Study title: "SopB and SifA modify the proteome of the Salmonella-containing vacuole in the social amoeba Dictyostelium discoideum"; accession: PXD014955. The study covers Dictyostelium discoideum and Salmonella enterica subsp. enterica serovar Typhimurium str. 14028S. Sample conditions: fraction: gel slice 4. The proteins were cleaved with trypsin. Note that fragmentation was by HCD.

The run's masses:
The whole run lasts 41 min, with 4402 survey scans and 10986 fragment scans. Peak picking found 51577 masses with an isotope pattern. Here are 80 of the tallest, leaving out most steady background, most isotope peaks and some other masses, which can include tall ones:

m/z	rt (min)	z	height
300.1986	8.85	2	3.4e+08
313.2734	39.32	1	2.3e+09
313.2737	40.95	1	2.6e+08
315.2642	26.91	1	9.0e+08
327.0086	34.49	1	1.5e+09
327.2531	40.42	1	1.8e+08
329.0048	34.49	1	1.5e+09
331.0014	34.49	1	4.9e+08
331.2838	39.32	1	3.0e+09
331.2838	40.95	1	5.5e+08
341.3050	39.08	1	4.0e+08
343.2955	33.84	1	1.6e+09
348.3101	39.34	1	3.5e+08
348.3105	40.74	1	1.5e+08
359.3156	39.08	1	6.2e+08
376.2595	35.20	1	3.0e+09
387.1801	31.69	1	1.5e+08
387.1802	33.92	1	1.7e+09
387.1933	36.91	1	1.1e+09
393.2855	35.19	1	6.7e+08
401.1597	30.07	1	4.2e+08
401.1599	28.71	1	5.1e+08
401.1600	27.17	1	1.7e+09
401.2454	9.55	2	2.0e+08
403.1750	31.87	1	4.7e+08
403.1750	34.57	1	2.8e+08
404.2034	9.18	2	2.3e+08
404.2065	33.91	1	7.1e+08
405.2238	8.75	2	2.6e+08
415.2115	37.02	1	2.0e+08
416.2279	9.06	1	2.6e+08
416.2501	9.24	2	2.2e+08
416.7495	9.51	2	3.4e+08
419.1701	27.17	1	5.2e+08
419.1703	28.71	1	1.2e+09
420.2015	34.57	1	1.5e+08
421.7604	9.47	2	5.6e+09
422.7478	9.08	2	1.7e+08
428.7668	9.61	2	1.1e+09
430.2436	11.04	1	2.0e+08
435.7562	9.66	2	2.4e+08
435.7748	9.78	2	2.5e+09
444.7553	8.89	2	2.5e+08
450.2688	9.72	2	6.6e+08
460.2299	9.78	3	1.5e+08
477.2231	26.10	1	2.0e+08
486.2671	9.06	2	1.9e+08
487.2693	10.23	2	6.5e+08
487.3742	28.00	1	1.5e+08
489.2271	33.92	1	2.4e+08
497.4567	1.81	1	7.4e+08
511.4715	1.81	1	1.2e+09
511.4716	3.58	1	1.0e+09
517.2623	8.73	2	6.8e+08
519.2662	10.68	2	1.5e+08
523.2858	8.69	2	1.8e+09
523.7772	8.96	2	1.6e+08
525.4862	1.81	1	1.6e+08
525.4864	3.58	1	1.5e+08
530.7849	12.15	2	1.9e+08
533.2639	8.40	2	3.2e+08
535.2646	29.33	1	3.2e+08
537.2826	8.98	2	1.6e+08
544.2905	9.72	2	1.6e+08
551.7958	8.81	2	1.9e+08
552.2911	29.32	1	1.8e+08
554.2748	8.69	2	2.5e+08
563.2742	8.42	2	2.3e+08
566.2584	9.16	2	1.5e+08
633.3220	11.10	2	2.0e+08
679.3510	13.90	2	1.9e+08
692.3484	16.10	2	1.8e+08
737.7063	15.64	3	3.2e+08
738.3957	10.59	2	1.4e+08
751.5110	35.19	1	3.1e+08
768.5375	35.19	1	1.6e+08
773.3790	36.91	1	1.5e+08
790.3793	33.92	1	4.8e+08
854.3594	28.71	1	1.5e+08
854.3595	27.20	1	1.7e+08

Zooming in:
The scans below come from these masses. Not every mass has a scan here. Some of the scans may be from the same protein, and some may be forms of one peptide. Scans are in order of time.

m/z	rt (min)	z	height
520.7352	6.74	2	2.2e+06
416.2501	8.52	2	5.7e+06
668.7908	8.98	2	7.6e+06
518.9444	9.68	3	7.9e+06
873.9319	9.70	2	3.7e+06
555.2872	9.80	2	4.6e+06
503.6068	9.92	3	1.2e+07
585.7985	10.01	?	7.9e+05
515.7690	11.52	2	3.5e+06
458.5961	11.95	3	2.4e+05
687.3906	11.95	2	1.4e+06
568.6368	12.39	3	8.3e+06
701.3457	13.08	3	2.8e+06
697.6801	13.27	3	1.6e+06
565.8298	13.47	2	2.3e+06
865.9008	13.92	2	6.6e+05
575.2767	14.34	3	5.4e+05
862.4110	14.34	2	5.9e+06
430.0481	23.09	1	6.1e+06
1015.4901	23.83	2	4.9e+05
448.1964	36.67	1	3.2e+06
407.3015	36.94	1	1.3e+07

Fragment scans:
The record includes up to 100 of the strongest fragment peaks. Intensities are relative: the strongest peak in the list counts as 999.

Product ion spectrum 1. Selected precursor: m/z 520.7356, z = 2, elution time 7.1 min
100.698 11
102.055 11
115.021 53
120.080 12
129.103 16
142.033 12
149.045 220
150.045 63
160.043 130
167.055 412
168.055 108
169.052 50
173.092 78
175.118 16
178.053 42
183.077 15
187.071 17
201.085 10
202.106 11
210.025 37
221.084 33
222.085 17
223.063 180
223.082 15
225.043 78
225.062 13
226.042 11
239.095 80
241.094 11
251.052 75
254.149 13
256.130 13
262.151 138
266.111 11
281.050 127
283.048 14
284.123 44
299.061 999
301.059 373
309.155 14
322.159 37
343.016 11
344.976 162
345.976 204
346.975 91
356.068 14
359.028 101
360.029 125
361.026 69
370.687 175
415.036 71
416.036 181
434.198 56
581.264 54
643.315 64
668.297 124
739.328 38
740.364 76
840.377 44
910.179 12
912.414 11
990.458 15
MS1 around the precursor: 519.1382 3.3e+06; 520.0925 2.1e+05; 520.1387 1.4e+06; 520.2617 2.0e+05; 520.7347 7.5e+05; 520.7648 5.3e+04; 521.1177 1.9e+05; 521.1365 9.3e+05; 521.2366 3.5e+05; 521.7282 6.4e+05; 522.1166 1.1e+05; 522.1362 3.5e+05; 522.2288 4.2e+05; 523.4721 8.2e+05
Best hit: EATASFGDSR - 90%
Fragment assignments: 262.151 -> y2; 668.297 -> y6; 173.092 -> a2; 434.198 -> y4; 581.264 -> y5; 284.123 -> b3-H2O; 840.377 -> y8; 739.328 -> y7; 175.118 -> y1; 183.077 -> b2-H2O; 120.080 -> imm F; 102.055 -> a1; 201.085 -> b2

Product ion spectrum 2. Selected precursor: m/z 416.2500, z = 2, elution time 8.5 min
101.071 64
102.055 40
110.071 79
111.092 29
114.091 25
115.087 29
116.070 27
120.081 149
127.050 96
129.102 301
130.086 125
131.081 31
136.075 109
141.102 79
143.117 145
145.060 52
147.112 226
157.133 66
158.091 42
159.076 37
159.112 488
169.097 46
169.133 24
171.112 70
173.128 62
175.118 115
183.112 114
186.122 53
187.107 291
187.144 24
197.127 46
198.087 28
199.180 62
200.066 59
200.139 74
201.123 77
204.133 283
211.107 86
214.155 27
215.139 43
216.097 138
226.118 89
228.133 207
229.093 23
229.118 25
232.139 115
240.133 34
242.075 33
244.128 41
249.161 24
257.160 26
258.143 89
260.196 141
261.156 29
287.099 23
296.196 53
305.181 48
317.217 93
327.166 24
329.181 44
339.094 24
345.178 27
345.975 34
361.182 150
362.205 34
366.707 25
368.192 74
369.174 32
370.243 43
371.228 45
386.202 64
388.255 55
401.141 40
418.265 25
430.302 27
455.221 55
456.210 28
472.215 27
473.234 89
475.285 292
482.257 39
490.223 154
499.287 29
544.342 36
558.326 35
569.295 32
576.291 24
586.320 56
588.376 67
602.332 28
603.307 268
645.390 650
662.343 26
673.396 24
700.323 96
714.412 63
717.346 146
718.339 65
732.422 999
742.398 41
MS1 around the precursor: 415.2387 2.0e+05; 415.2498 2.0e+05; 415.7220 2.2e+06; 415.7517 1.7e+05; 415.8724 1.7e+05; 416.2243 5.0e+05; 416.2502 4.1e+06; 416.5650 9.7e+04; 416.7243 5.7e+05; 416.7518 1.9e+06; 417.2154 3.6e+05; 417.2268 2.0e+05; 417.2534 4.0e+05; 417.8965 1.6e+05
Best hit: VSGLSQIK - 99%
Fragment assignments: 732.422 -> y7; 645.390 -> y6; 159.112 -> a2; 129.102 -> y1-H2O; 475.285 -> y4; 187.107 -> b2; 147.112 -> y1; 260.196 -> y2; 130.086 -> y1-NH3; 226.118 -> b3-H2O; 258.143 -> int(SGL); 386.202 -> int(GLSQ); 101.071 -> imm Q; 714.412 -> y7-H2O; 388.255 -> y3; 169.097 -> b2-H2O; 371.228 -> y3-NH3; 329.181 -> int(LSQ); 370.243 -> y3-H2O; 244.128 -> b3; 240.133 -> int(SGL-H2O); 345.178 -> int(SGLS)

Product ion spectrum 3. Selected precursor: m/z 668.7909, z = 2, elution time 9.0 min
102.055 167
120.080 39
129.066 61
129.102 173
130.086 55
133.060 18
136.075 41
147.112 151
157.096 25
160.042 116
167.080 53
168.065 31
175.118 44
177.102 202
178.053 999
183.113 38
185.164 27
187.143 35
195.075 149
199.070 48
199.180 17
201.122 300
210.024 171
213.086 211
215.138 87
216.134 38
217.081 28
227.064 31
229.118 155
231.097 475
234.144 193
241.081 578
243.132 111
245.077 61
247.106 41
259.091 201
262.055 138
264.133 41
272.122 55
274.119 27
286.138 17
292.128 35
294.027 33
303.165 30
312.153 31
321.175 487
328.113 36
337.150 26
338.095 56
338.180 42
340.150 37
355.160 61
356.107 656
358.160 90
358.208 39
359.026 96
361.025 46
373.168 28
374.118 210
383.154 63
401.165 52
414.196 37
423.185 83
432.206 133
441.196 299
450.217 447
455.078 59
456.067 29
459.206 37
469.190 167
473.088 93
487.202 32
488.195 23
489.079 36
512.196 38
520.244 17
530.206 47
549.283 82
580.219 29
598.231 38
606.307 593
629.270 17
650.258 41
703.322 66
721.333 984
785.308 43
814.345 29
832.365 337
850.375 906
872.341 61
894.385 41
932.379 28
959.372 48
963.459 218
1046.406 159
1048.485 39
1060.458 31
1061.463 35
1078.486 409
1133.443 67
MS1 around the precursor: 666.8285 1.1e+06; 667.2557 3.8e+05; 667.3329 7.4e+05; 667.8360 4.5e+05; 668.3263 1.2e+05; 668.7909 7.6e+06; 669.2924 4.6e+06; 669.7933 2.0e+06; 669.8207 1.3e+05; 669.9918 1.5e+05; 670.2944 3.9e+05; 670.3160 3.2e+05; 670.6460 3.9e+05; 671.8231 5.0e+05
Best hit: EEDLEDGVESSK - 99%
Fragment assignments: 721.333 -> y7; 850.375 -> y8; 356.107 -> b3-H2O; 606.307 -> y6; 241.081 -> b2-H2O; 321.175 -> y3; 231.097 -> a2; 450.217 -> y4; 1078.486 -> y10; 832.365 -> y8-H2O; 201.122 -> int(DL-CO); 963.459 -> y9; 374.118 -> b3; 259.091 -> b2; 234.144 -> y2; 129.102 -> y1-H2O; 102.055 -> a1; 469.190 -> b4-H2O; 229.118 -> int(DL); 147.112 -> y1; 432.206 -> y4-H2O; 243.132 -> int(LE); 358.160 -> int(EDL); 215.138 -> int(LE-CO); 549.283 -> y5; 703.322 -> y7-H2O; 245.077 -> int(ED); 272.122 -> int(DGV); 130.086 -> y1-NH3; 401.165 -> int(EDGV); 199.070 -> int(ES-H2O); 598.231 -> b5-H2O; 216.134 -> y2-H2O; 340.150 -> int(EDL-H2O); 459.206 -> a4; 1061.463 -> y10-NH3; 487.202 -> b4; 227.064 -> int(ED-H2O); 303.165 -> y3-H2O; 373.168 -> int(GVES); 217.081 -> int(ES); 157.096 -> int(GV); 286.138 -> int(GVE)

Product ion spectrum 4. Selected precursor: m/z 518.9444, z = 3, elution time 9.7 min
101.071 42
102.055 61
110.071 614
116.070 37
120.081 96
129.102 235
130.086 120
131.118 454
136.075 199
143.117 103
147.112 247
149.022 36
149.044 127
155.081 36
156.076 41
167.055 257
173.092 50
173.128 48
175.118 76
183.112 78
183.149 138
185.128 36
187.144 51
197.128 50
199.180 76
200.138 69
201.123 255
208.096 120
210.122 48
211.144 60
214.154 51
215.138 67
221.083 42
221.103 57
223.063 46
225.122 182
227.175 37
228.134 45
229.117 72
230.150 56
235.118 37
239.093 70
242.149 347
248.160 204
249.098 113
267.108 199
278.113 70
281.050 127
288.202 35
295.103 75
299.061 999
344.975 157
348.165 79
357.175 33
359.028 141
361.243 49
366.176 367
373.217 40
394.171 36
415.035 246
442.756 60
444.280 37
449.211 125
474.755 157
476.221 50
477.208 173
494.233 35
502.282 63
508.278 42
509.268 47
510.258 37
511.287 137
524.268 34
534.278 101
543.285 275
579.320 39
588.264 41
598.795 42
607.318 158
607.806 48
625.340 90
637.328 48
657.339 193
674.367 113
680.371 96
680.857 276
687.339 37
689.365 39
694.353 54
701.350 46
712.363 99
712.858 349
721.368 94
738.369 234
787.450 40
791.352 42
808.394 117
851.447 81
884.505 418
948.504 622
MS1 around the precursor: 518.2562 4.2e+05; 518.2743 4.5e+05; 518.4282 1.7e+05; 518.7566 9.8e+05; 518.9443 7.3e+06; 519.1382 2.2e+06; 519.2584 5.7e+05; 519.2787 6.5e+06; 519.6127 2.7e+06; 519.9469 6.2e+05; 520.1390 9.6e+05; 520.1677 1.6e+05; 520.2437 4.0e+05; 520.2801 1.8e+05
Best hit: LQVEHPITEM[+15.9949]ITK - 99%
Fragment assignments: 948.504 -> y8; 110.071 -> imm H; 884.505 -> y8-CH4SO; 366.176 -> int(VEH); 712.858 -> y12-NH3 2+; 242.149 -> b2; 543.285 -> y9 2+; 147.112 -> y1; 129.102 -> y1-H2O; 738.369 -> y6; 248.160 -> y2; 657.339 -> y11 2+; 225.122 -> b2-NH3; 607.318 -> b5; 474.755 -> y8 2+; 511.287 -> y9-CH4SO 2+; 130.086 -> y1-NH3; 674.367 -> y6-CH4SO; 534.278 -> y9-H2O 2+; 712.363 -> y12-H2O 2+; 721.368 -> y12 2+; 625.340 -> y11-CH4SO 2+; 851.447 -> y7; 348.165 -> int(VEH-H2O); 102.055 -> imm E; 442.756 -> y8-CH4SO 2+; 230.150 -> y2-H2O; 214.154 -> a2; 361.243 -> y3; 607.806 -> y10 2+; 701.350 -> int(PITEM[+15.9949]I); 101.071 -> imm Q; 598.795 -> y10-H2O 2+; 508.278 -> y4; 588.264 -> int(PITEM[+15.9949]); 787.450 -> y7-CH4SO; 689.365 -> y12-CH4SO 2+; 579.320 -> a5; 444.280 -> y4-CH4SO; 687.339 -> b6-NH3; 116.070 -> y2-NH3 2+; 494.233 -> int(QVEH); 357.175 -> int(QVE)

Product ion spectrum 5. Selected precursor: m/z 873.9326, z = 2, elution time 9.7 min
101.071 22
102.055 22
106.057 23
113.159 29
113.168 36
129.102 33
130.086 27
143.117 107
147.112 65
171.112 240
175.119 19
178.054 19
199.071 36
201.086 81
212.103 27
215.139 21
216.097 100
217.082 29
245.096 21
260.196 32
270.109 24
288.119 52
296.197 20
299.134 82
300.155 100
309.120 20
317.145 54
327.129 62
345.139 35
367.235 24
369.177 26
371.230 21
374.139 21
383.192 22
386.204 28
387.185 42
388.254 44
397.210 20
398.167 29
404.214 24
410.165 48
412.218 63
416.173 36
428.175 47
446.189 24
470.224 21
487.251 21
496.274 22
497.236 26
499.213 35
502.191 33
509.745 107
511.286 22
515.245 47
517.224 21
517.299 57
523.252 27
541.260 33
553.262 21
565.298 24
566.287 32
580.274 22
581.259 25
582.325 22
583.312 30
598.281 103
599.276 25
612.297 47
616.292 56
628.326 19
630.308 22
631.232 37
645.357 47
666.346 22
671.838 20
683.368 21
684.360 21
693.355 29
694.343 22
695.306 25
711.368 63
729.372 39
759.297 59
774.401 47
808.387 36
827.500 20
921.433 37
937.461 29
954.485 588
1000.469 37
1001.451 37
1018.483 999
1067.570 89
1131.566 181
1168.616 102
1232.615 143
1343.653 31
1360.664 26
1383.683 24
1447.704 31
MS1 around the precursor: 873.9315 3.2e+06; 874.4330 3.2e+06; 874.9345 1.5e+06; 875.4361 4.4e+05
Best hit: VAESQTLPM[+15.9949]EQEQLK - 99%
Fragment assignments: 1018.483 -> y8; 954.485 -> y8-CH4SO; 171.112 -> b2; 1131.566 -> y9; 1232.615 -> y10; 509.745 -> y8 2+; 143.117 -> a2; 598.281 -> b6-H2O; 1168.616 -> y10-CH4SO; 216.097 -> int(SQ); 300.155 -> b3; 1067.570 -> y9-CH4SO; 299.134 -> int(SQT-H2O); 201.086 -> int(AE); 147.112 -> y1; 711.368 -> b7-H2O; 327.129 -> int(ESQ-H2O); 759.297 -> int(PM[+15.9949]EQEQ); 517.299 -> y4; 616.292 -> b6; 317.145 -> int(SQT); 288.119 -> int(AES); 645.357 -> y5; 774.401 -> y6; 515.245 -> b5; 388.254 -> y3; 387.185 -> b4; 729.372 -> b7; 1001.451 -> y8-NH3; 1000.469 -> y8-H2O; 921.433 -> y7; 199.071 -> int(ES-H2O); 345.139 -> int(ESQ); 502.191 -> int(PM[+15.9949]EQ); 129.102 -> y1-H2O; 260.196 -> y2; 566.287 -> y9 2+; 1447.704 -> y12; 1343.653 -> y11-NH3; 217.082 -> int(ES); 130.086 -> y1-NH3; 369.177 -> b4-H2O; 497.236 -> b5-H2O; 1360.664 -> y11; 270.109 -> int(AES-H2O); 446.189 -> int(ESQT); 101.071 -> imm Q; 102.055 -> imm E; 371.230 -> y3-NH3; 245.096 -> int(PM[+15.9949]); 487.251 -> a5; 215.139 -> int(TL); 374.139 -> int(PM[+15.9949]E); 671.838 -> y11-H2O 2+; 628.326 -> y5-NH3

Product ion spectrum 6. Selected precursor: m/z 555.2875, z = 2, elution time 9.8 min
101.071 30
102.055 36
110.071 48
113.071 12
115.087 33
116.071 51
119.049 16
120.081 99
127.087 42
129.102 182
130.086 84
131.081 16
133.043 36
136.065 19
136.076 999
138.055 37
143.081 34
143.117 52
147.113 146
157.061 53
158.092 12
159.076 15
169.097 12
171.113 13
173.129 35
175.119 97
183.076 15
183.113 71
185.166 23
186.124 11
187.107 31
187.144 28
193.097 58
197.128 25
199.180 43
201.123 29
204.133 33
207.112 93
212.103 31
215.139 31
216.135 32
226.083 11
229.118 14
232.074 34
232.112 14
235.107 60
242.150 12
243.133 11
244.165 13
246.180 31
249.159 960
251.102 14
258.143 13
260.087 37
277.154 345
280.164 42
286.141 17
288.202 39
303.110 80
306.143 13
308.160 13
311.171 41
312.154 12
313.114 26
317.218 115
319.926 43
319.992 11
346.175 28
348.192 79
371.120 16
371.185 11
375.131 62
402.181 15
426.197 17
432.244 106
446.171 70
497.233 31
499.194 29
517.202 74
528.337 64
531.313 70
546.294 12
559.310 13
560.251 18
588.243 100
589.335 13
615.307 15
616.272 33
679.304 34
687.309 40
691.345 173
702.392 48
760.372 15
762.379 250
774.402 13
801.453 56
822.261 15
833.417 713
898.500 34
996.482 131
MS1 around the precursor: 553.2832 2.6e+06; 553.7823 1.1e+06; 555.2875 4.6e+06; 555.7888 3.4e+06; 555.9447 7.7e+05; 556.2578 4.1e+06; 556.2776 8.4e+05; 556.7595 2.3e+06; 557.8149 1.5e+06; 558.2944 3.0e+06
Best hit: LYAAC[+57.0215]VDAVK - 99%
Fragment assignments: 136.076 -> imm Y; 249.159 -> a2; 833.417 -> y8; 277.154 -> b2; 762.379 -> y7; 129.102 -> y1-H2O; 691.345 -> y6; 147.113 -> y1; 996.482 -> y9; 317.218 -> y3; 432.244 -> y4; 207.112 -> int(YA-CO); 130.086 -> y1-NH3; 303.110 -> int(AAC[+57.0215]); 348.192 -> b3; 446.171 -> int(AC[+57.0215]VD); 531.313 -> y5; 375.131 -> int(C[+57.0215]VD); 235.107 -> int(YA); 143.117 -> int(AV-CO); 133.043 -> imm C(cam); 143.081 -> int(AA); 232.074 -> int(AC[+57.0215]); 115.087 -> int(AA-CO); 246.180 -> y2; 346.175 -> y6 2+; 286.141 -> int(VDA); 402.181 -> int(AAC[+57.0215]V); 171.113 -> int(AV); 306.143 -> int(YAA)

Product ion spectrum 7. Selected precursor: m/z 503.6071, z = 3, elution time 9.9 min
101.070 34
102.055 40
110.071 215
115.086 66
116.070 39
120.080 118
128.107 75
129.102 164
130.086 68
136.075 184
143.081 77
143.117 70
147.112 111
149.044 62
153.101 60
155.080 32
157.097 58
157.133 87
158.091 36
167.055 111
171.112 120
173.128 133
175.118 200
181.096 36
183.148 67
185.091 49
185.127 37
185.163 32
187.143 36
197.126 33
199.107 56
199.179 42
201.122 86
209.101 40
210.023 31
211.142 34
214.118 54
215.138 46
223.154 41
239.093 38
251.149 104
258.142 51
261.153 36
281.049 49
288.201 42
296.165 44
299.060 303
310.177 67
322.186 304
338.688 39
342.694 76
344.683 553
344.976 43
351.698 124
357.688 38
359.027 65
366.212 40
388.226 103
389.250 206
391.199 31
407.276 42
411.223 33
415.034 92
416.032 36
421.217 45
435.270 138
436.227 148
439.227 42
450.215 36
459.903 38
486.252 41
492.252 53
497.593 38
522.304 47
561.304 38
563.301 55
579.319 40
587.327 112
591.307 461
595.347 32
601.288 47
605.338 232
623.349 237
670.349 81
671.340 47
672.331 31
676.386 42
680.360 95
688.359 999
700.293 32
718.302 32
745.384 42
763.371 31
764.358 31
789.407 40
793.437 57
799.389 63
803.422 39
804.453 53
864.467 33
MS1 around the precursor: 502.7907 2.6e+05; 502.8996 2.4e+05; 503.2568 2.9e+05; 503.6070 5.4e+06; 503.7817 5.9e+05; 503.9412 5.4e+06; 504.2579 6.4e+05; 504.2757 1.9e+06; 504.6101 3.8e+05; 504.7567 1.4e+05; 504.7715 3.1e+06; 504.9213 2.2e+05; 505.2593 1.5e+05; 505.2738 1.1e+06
Best hit: LAHLSTPTPSDTLR - 99%
Fragment assignments: 688.359 -> y6; 344.683 -> y6 2+; 591.307 -> y5; 322.186 -> b3; 623.349 -> b6; 605.338 -> b6-H2O; 110.071 -> imm H; 389.250 -> y3; 175.118 -> y1; 435.270 -> b4; 173.128 -> int(LS-CO); 351.698 -> b7-H2O 2+; 171.112 -> int(TP-CO); 251.149 -> int(HL); 157.133 -> a2; 201.122 -> int(LS); 670.349 -> y6-H2O; 157.097 -> int(PS-CO); 199.107 -> int(TP); 185.091 -> int(PS); 522.304 -> b5; 671.340 -> y6-NH3; 215.138 -> int(TL); 407.276 -> a4; 439.227 -> int(HLST); 288.201 -> y2; 223.154 -> int(HL-CO); 209.101 -> int(AH); 789.407 -> y7; 185.127 -> b2; 158.091 -> y1-NH3; 181.096 -> int(TP-H2O); 187.143 -> int(TL-CO); 411.223 -> b8 2+; 197.126 -> int(TL-H2O)

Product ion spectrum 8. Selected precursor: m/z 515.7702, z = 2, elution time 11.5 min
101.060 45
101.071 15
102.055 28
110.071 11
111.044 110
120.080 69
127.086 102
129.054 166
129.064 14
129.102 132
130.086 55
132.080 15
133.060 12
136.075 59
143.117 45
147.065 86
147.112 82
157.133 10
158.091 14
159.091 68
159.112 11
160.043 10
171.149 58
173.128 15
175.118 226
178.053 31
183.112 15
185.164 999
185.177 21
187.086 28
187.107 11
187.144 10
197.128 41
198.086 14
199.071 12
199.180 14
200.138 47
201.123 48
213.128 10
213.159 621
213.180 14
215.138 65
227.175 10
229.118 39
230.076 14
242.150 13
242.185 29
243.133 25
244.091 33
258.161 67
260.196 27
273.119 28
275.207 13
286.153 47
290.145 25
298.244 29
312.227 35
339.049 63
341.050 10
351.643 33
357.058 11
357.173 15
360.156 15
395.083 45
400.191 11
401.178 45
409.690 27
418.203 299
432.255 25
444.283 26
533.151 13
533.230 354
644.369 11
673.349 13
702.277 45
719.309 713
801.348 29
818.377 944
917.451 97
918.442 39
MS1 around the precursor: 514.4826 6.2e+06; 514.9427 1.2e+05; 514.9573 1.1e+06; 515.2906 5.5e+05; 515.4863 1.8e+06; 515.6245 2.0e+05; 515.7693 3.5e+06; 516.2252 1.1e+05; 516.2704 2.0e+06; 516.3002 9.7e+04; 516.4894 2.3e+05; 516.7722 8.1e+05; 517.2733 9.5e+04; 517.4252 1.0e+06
Best hit: LVVWDQDR - 99%
Fragment assignments: 185.164 -> a2; 818.377 -> y6; 719.309 -> y5; 213.159 -> b2; 533.230 -> y4; 418.203 -> y3; 175.118 -> y1; 917.451 -> y7; 159.091 -> imm W; 258.161 -> int(VW-CO); 286.153 -> int(VW); 401.178 -> y3-NH3; 702.277 -> y5-NH3; 312.227 -> b3; 244.091 -> int(DQ); 351.643 -> y5-NH3 2+; 801.348 -> y6-NH3; 273.119 -> y2-NH3; 409.690 -> y6 2+; 290.145 -> y2; 360.156 -> y5 2+; 101.071 -> imm Q; 158.091 -> y1-NH3; 400.191 -> y3-H2O

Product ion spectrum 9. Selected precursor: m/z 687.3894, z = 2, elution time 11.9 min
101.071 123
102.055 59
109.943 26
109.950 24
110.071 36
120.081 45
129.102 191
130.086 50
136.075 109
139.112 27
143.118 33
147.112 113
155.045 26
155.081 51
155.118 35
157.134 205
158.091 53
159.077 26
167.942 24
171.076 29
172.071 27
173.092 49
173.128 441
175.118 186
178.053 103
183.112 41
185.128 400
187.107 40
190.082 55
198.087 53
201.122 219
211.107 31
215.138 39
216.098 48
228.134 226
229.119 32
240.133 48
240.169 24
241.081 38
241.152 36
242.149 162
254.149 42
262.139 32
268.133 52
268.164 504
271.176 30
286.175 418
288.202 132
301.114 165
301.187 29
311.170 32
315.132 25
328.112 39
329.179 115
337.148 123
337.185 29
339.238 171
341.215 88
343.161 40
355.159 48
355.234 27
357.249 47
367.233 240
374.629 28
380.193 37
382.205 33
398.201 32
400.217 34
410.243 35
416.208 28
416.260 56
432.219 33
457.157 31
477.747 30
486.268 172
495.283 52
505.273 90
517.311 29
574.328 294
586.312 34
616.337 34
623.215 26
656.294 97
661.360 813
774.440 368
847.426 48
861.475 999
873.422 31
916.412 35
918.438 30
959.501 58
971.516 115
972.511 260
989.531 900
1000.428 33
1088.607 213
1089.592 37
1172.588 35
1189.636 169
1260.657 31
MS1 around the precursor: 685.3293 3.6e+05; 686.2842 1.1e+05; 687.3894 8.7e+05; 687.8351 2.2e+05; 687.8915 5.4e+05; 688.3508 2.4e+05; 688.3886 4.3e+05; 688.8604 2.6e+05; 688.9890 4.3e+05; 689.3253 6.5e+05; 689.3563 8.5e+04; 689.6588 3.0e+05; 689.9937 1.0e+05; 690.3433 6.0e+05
Best hit: IATVQSISGTGALR - 99%
Fragment assignments: 861.475 -> y9; 989.531 -> y10; 661.360 -> y7; 268.164 -> b3-H2O; 173.128 -> int(TV-CO); 286.175 -> b3; 185.128 -> b2; 774.440 -> y8; 574.328 -> y6; 972.511 -> y10-NH3; 367.233 -> b4-H2O; 228.134 -> int(VQ); 201.122 -> int(TV); 1088.607 -> y11; 157.134 -> a2; 175.118 -> y1; 486.268 -> y10-H2O 2+; 1189.636 -> y12; 242.149 -> int(GAL); 288.202 -> y2; 101.071 -> imm Q; 329.179 -> int(TVQ); 971.516 -> y10-H2O; 416.260 -> y4; 158.091 -> y1-NH3; 198.087 -> int(QS-H2O); 155.081 -> int(AT-H2O); 173.092 -> int(AT); 216.098 -> int(QS); 183.112 -> int(TV-H2O); 400.217 -> int(ATVQ); 311.170 -> int(TVQ-H2O); 271.176 -> y2-NH3; 517.311 -> y5; 159.077 -> int(GT)

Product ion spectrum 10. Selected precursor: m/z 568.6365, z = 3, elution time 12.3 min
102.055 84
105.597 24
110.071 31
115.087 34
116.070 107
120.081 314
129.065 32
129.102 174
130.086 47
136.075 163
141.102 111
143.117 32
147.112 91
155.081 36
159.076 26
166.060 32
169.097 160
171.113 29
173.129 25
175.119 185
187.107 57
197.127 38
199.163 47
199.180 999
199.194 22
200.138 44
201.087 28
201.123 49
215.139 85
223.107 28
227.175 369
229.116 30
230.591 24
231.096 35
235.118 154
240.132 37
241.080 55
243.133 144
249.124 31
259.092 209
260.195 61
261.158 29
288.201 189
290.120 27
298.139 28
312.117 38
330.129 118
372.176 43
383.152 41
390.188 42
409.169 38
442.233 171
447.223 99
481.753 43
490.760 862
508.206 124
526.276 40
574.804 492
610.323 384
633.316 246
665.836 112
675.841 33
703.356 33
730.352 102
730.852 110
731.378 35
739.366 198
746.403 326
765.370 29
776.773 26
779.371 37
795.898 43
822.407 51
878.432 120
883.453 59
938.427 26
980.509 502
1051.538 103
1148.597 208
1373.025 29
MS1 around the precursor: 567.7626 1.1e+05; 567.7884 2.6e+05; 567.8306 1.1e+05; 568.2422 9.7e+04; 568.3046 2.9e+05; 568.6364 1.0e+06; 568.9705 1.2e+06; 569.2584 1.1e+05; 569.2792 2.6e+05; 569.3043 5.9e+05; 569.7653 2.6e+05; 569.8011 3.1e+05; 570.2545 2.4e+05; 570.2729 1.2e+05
Best hit: IIEEAPAPHLSEELR - 99%
Fragment assignments: 199.180 -> a2; 490.760 -> y8 2+; 980.509 -> y8; 574.804 -> y10 2+; 610.323 -> y11 2+; 227.175 -> b2; 746.403 -> y6; 633.316 -> y5; 259.092 -> int(EE); 1148.597 -> y10; 739.366 -> y13 2+; 288.201 -> y2; 175.119 -> y1; 442.233 -> y7 2+; 169.097 -> int(AP); 235.118 -> int(PH); 243.133 -> int(IE); 330.129 -> int(EEA); 665.836 -> y12-H2O 2+; 141.102 -> int(AP-CO); 730.852 -> y13-NH3 2+; 1051.538 -> y9; 730.352 -> y13-H2O 2+; 215.139 -> int(IE-CO); 102.055 -> imm E; 883.453 -> y7; 241.080 -> int(EE-H2O); 201.123 -> int(LS); 481.753 -> y8-H2O 2+; 372.176 -> int(IEE); 795.898 -> y14 2+; 526.276 -> y9 2+; 312.117 -> int(EEA-H2O); 240.132 -> int(APA); 231.096 -> int(EE-CO); 110.071 -> imm H; 201.087 -> int(EA); 298.139 -> int(EAP); 173.129 -> int(LS-CO)

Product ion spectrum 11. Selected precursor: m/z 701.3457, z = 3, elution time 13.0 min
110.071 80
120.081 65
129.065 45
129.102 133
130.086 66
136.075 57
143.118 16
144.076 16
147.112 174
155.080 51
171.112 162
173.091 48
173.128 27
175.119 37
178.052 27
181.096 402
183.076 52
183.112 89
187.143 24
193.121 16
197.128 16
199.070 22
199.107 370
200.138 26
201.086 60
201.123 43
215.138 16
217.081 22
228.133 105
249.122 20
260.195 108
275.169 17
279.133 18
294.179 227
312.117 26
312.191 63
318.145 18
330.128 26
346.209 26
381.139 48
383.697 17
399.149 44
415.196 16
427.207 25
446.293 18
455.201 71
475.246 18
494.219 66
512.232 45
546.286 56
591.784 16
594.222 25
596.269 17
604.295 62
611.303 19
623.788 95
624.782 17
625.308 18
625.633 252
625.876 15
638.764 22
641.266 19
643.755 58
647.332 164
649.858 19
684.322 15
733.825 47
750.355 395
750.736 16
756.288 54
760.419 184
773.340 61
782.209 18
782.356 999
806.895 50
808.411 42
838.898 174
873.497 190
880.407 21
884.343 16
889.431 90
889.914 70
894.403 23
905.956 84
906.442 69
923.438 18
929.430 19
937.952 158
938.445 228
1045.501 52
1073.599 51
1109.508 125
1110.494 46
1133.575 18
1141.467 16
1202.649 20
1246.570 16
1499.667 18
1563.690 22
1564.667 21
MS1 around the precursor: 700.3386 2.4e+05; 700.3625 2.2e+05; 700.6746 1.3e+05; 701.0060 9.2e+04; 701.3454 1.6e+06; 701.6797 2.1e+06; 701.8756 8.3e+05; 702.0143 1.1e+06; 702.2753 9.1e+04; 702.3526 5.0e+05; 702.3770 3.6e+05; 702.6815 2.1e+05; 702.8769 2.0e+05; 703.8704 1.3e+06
Best hit: AGVPTIPGYHGEDQSM[+15.9949]SVLK - 99%
Fragment assignments: 782.356 -> y14 2+; 750.355 -> y14-CH4SO 2+; 625.633 -> y17 3+; 294.179 -> int(PTI-H2O); 838.898 -> y15 2+; 147.112 -> y1; 937.952 -> y17 2+; 129.102 -> y1-H2O; 1109.508 -> y10; 260.195 -> y2; 228.133 -> b3; 623.788 -> y11 2+; 889.431 -> y16 2+; 110.071 -> imm H; 455.201 -> int(PGYH); 130.086 -> y1-NH3; 312.191 -> int(PTI); 773.340 -> y14-H2O 2+; 136.075 -> imm Y; 806.895 -> y15-CH4SO 2+; 733.825 -> y13 2+; 129.065 -> b2; 808.411 -> y7; 200.138 -> a3; 1563.690 -> y14; 880.407 -> y16-H2O 2+; 929.430 -> y17-NH3 2+; 641.266 -> int(PGYHGE); 446.293 -> y4; 923.438 -> y8; 318.145 -> int(PGY); 1246.570 -> y11; 591.784 -> y11-CH4SO 2+; 215.138 -> y4-NH3 2+
Apparently also in the isolation window: EAESLLITAEAQK/2 at m/z 701.87, with 201.086 -> b2; 275.169 -> y2; 330.128 -> b3; 346.209 -> y3; 475.246 -> y4; 546.286 -> y5; 647.332 -> y6; 760.419 -> y7; 873.497 -> y8; 1202.649 -> y11

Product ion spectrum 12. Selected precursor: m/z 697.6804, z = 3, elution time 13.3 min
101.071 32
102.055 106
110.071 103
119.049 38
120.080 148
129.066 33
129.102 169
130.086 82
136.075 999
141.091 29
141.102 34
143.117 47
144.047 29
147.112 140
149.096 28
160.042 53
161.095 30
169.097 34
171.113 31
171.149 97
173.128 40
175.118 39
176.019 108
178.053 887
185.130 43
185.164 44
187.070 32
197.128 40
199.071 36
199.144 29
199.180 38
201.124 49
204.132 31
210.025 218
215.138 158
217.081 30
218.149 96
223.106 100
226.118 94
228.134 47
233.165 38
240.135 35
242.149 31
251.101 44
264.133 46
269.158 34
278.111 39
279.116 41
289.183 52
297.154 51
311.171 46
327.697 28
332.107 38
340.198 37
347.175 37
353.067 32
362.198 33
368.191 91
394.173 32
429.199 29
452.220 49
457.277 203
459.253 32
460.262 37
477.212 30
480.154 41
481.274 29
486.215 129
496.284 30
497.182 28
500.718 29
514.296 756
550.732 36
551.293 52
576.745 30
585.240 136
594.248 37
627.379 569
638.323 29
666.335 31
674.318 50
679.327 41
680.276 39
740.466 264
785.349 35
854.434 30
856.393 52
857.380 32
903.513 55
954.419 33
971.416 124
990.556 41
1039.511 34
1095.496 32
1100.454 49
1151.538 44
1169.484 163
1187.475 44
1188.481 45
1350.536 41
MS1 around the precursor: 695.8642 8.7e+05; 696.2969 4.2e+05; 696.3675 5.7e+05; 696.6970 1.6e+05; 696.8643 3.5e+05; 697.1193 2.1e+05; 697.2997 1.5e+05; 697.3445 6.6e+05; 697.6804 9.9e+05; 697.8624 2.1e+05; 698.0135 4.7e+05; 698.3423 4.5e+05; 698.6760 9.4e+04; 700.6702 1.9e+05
Best hit: NSLHVSM[+15.9949]ADESYLIGPAAAK as its M+1 isotope - 99%
Fragment assignments: 136.075 -> imm Y; 514.296 -> y6; 627.379 -> y7; 740.466 -> y8; 457.277 -> y5; 129.102 -> y1-H2O; 1169.484 -> b11-H2O; 147.112 -> y1; 585.240 -> b11-H2O 2+; 486.215 -> b9 2+; 971.416 -> b9; 102.055 -> imm E; 110.071 -> imm H; 223.106 -> int(SY-CO); 218.149 -> y2; 226.118 -> int(GPA); 130.086 -> y1-NH3; 903.513 -> y9; 856.393 -> b8; 289.183 -> y3; 551.293 -> b5; 297.154 -> b3-H2O; 201.124 -> y2-NH3; 452.220 -> b4; 1100.454 -> b10; 143.117 -> int(IG-CO); 311.171 -> int(PAAA); 1188.481 -> b11 isotope; 251.101 -> int(SY); 1187.475 -> b11; 1350.536 -> b12; 990.556 -> y10; 332.107 -> int(DES); 594.248 -> b11 2+; 550.732 -> b10 2+; 199.071 -> int(ES-H2O); 785.349 -> b7; 240.135 -> int(PAA); 169.097 -> int(PA); 141.102 -> int(PA-CO); 187.070 -> int(AD); 857.380 -> b16-NH3 2+; 171.113 -> int(IG); 477.212 -> b9-H2O 2+; 217.081 -> int(ES); 638.323 -> b6

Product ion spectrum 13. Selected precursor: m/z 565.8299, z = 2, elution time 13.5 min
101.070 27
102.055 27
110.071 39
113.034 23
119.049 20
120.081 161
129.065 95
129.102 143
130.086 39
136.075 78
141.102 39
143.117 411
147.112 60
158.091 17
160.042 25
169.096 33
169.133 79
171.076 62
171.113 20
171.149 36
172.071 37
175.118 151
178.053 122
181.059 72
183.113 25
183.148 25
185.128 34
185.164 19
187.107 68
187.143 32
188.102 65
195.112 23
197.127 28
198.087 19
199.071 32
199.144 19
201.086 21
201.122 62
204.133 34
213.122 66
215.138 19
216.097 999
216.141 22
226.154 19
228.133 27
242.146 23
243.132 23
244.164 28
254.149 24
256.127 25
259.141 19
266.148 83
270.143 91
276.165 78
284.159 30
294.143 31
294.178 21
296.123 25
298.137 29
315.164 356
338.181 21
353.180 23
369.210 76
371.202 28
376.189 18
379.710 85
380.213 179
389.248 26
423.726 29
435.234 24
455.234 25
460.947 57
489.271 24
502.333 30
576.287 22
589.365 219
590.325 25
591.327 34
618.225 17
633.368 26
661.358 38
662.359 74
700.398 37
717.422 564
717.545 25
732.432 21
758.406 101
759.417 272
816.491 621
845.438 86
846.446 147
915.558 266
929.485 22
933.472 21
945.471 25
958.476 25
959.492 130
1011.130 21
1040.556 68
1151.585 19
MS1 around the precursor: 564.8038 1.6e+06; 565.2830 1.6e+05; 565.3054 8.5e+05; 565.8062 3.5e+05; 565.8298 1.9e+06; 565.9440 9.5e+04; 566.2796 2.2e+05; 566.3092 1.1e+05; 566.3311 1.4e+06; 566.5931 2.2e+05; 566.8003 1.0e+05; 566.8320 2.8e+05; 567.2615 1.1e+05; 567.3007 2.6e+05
Best hit: TNVVQSLITR - 99%
Fragment assignments: 216.097 -> b2; 816.491 -> y7; 717.422 -> y6; 315.164 -> b3; 915.558 -> y8; 589.365 -> y5; 175.118 -> y1; 276.165 -> y2; 188.102 -> a2; 201.122 -> int(SL); 700.398 -> y6-NH3; 171.149 -> int(VV-CO); 199.071 -> b2-NH3; 187.143 -> int(IT-CO); 502.333 -> y4; 298.137 -> b3-NH3; 197.127 -> int(IT-H2O); 228.133 -> int(VQ); 101.070 -> imm Q; 389.248 -> y3; 183.113 -> int(SL-H2O); 199.144 -> int(VV); 198.087 -> b2-H2O; 215.138 -> int(IT); 259.141 -> y2-NH3; 158.091 -> y1-NH3

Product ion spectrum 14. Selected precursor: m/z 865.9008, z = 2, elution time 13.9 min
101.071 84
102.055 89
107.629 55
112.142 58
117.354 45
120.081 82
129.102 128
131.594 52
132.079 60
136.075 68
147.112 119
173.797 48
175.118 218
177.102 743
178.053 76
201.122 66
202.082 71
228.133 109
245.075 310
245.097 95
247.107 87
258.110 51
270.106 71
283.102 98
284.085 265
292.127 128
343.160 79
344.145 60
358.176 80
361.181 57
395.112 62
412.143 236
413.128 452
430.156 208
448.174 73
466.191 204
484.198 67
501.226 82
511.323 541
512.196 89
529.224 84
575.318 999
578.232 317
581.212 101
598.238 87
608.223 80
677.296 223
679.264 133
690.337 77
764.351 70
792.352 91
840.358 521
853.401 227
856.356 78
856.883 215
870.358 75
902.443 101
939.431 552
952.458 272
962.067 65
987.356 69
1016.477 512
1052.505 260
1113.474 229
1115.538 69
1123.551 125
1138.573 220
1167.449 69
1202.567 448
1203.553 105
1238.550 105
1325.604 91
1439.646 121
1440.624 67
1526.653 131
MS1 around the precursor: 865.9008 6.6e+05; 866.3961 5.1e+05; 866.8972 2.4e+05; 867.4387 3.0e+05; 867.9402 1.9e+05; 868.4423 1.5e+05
Best hit: QGDEVSVYYDPM[+15.9949]IAK - 99%
Fragment assignments: 575.318 -> y5; 511.323 -> y5-CH4SO; 1016.477 -> y8; 413.128 -> b4-NH3; 1202.567 -> y10; 284.085 -> b3-NH3; 412.143 -> b4-H2O; 853.401 -> y7; 1138.573 -> y10-CH4SO; 856.883 -> precursor-H2O 2+; 430.156 -> b4; 129.102 -> y1-H2O; 147.112 -> y1; 283.102 -> b3-H2O; 512.196 -> b5-NH3; 102.055 -> imm E; 598.238 -> b6-H2O; 101.071 -> a1; 529.224 -> b5; 501.226 -> a5; 358.176 -> int(PM[+15.9949]I); 690.337 -> y6; 764.351 -> y13-H2O 2+; 1115.538 -> y9; 136.075 -> imm Y; 201.122 -> y2-NH3; 344.145 -> int(DEV)

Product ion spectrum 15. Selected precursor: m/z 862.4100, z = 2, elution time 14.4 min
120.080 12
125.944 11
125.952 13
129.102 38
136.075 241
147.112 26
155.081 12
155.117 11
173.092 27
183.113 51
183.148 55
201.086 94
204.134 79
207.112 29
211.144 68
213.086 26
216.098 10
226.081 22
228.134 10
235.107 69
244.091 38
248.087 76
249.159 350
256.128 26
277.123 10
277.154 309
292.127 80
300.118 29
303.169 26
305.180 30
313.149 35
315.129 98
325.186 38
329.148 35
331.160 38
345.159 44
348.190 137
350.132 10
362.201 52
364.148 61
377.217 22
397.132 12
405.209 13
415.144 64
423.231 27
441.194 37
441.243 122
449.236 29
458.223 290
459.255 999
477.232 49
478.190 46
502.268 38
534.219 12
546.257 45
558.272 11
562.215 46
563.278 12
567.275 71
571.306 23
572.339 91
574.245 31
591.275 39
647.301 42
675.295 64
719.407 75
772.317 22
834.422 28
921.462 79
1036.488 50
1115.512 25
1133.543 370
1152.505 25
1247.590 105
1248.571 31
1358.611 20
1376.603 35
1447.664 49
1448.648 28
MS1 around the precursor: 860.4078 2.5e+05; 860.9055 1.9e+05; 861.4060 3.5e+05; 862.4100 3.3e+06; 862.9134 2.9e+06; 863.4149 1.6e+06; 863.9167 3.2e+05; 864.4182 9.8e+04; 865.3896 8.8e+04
Best hit: IYAENPDSDFLPGTGK - 99%
Fragment assignments: 459.255 -> y5; 1133.543 -> y11; 249.159 -> a2; 277.154 -> b2; 136.075 -> imm Y; 348.190 -> b3; 441.243 -> y5-H2O; 1247.590 -> y12; 315.129 -> int(AEN); 201.086 -> int(AE); 572.339 -> y6; 204.134 -> y2; 921.462 -> y9; 719.407 -> y7; 567.275 -> y11 2+; 235.107 -> int(YA); 211.144 -> int(LP); 415.144 -> int(PDSD); 675.295 -> int(PDSDFL); 364.148 -> int(YAE); 183.148 -> int(LP-CO); 362.201 -> y4; 1036.488 -> y10; 477.232 -> b4; 1447.664 -> y14; 478.190 -> int(YAEN); 562.215 -> int(PDSDF); 591.275 -> b5; 129.102 -> y1-H2O; 244.091 -> int(EN); 313.149 -> int(PGTG); 574.245 -> b5-NH3; 305.180 -> y3; 207.112 -> int(YA-CO); 449.236 -> a4; 300.118 -> int(PDS); 173.092 -> int(AE-CO); 256.128 -> int(PGT); 213.086 -> int(PD); 147.112 -> y1; 226.081 -> int(EN-H2O); 1358.611 -> y13-H2O; 563.278 -> a5; 155.081 -> int(PG); 120.080 -> imm F; 558.272 -> y11-H2O 2+; 350.132 -> int(SDF); 216.098 -> int(GTG)

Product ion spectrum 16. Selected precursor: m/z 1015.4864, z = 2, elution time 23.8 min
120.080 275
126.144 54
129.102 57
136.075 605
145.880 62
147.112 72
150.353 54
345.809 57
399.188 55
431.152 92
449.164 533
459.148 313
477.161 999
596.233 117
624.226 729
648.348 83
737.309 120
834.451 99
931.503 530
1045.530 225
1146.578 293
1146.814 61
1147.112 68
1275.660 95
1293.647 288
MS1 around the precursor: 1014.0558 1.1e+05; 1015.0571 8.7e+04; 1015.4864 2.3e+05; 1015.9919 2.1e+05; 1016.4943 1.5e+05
Best hit: [-17.0265]-QDSYFLFTNPSVDLTTAK - 90%
Fragment assignments: 477.161 -> b4; 624.226 -> b5; 136.075 -> imm Y; 449.164 -> a4; 931.503 -> y9; 459.148 -> b4-H2O; 1146.578 -> y11; 1293.647 -> y12; 120.080 -> imm F; 1045.530 -> y10; 737.309 -> b6; 596.233 -> a5; 834.451 -> y8; 1275.660 -> y12-H2O; 648.348 -> y6; 147.112 -> y1; 129.102 -> y1-H2O; 399.188 -> int(PSVD)

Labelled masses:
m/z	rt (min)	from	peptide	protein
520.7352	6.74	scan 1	EATASFGDSR	mccA
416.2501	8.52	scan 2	VSGLSQIK	atp1
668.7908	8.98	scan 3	EEDLEDGVESSK	mccA
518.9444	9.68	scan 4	LQVEHPITEM[+15.9949]ITK	mccA
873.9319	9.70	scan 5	VAESQTLPM[+15.9949]EQEQLK	mccA
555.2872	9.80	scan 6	LYAAC[+57.0215]VDAVK	atp1
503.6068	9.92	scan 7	LAHLSTPTPSDTLR	mccA
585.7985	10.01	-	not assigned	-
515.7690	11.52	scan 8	LVVWDQDR	mccA
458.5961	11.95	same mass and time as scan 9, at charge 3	IATVQSISGTGALR	aatA
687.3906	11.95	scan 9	IATVQSISGTGALR	aatA
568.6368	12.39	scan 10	IIEEAPAPHLSEELR	mccA
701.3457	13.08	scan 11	AGVPTIPGYHGEDQSM[+15.9949]SVLK	mccA
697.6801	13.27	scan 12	NSLHVSM[+15.9949]ADESYLIGPAAAK as its M+1 isotope	mccA
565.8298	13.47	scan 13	TNVVQSLITR	sac1
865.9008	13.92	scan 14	QGDEVSVYYDPM[+15.9949]IAK	mccA
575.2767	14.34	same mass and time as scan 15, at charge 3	IYAENPDSDFLPGTGK	mccA
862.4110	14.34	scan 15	IYAENPDSDFLPGTGK	mccA
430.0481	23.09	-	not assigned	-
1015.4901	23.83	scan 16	[-17.0265]-QDSYFLFTNPSVDLTTAK	sac1
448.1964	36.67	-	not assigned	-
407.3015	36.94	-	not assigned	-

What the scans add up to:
- Scans 1, 3, 4, 5, 7, 8, 10, 11, 12, 14 and 15: 11 peptides of Methylcrotonoyl-CoA carboxylase subunit alpha, mitochondrial (mccA, Q54KE6). These scans cover residues 66-85, 154-173, 202-213, 215-224, 266-280, 321-333, 343-357, 367-396 and 403-425 of its 699 residues.
- Scans 2 and 6: 2 peptides of ATP synthase subunit alpha, mitochondrial (atp1, Q9XPJ9). These scans cover residues 56-63 and 492-501 of its 519 residues.
- Scans 13 and 16: 2 peptides of Phosphatidylinositol-3-phosphatase SAC1 (sac1, Q55AW9). These scans cover residues 390-399 and 486-503 of its 581 residues.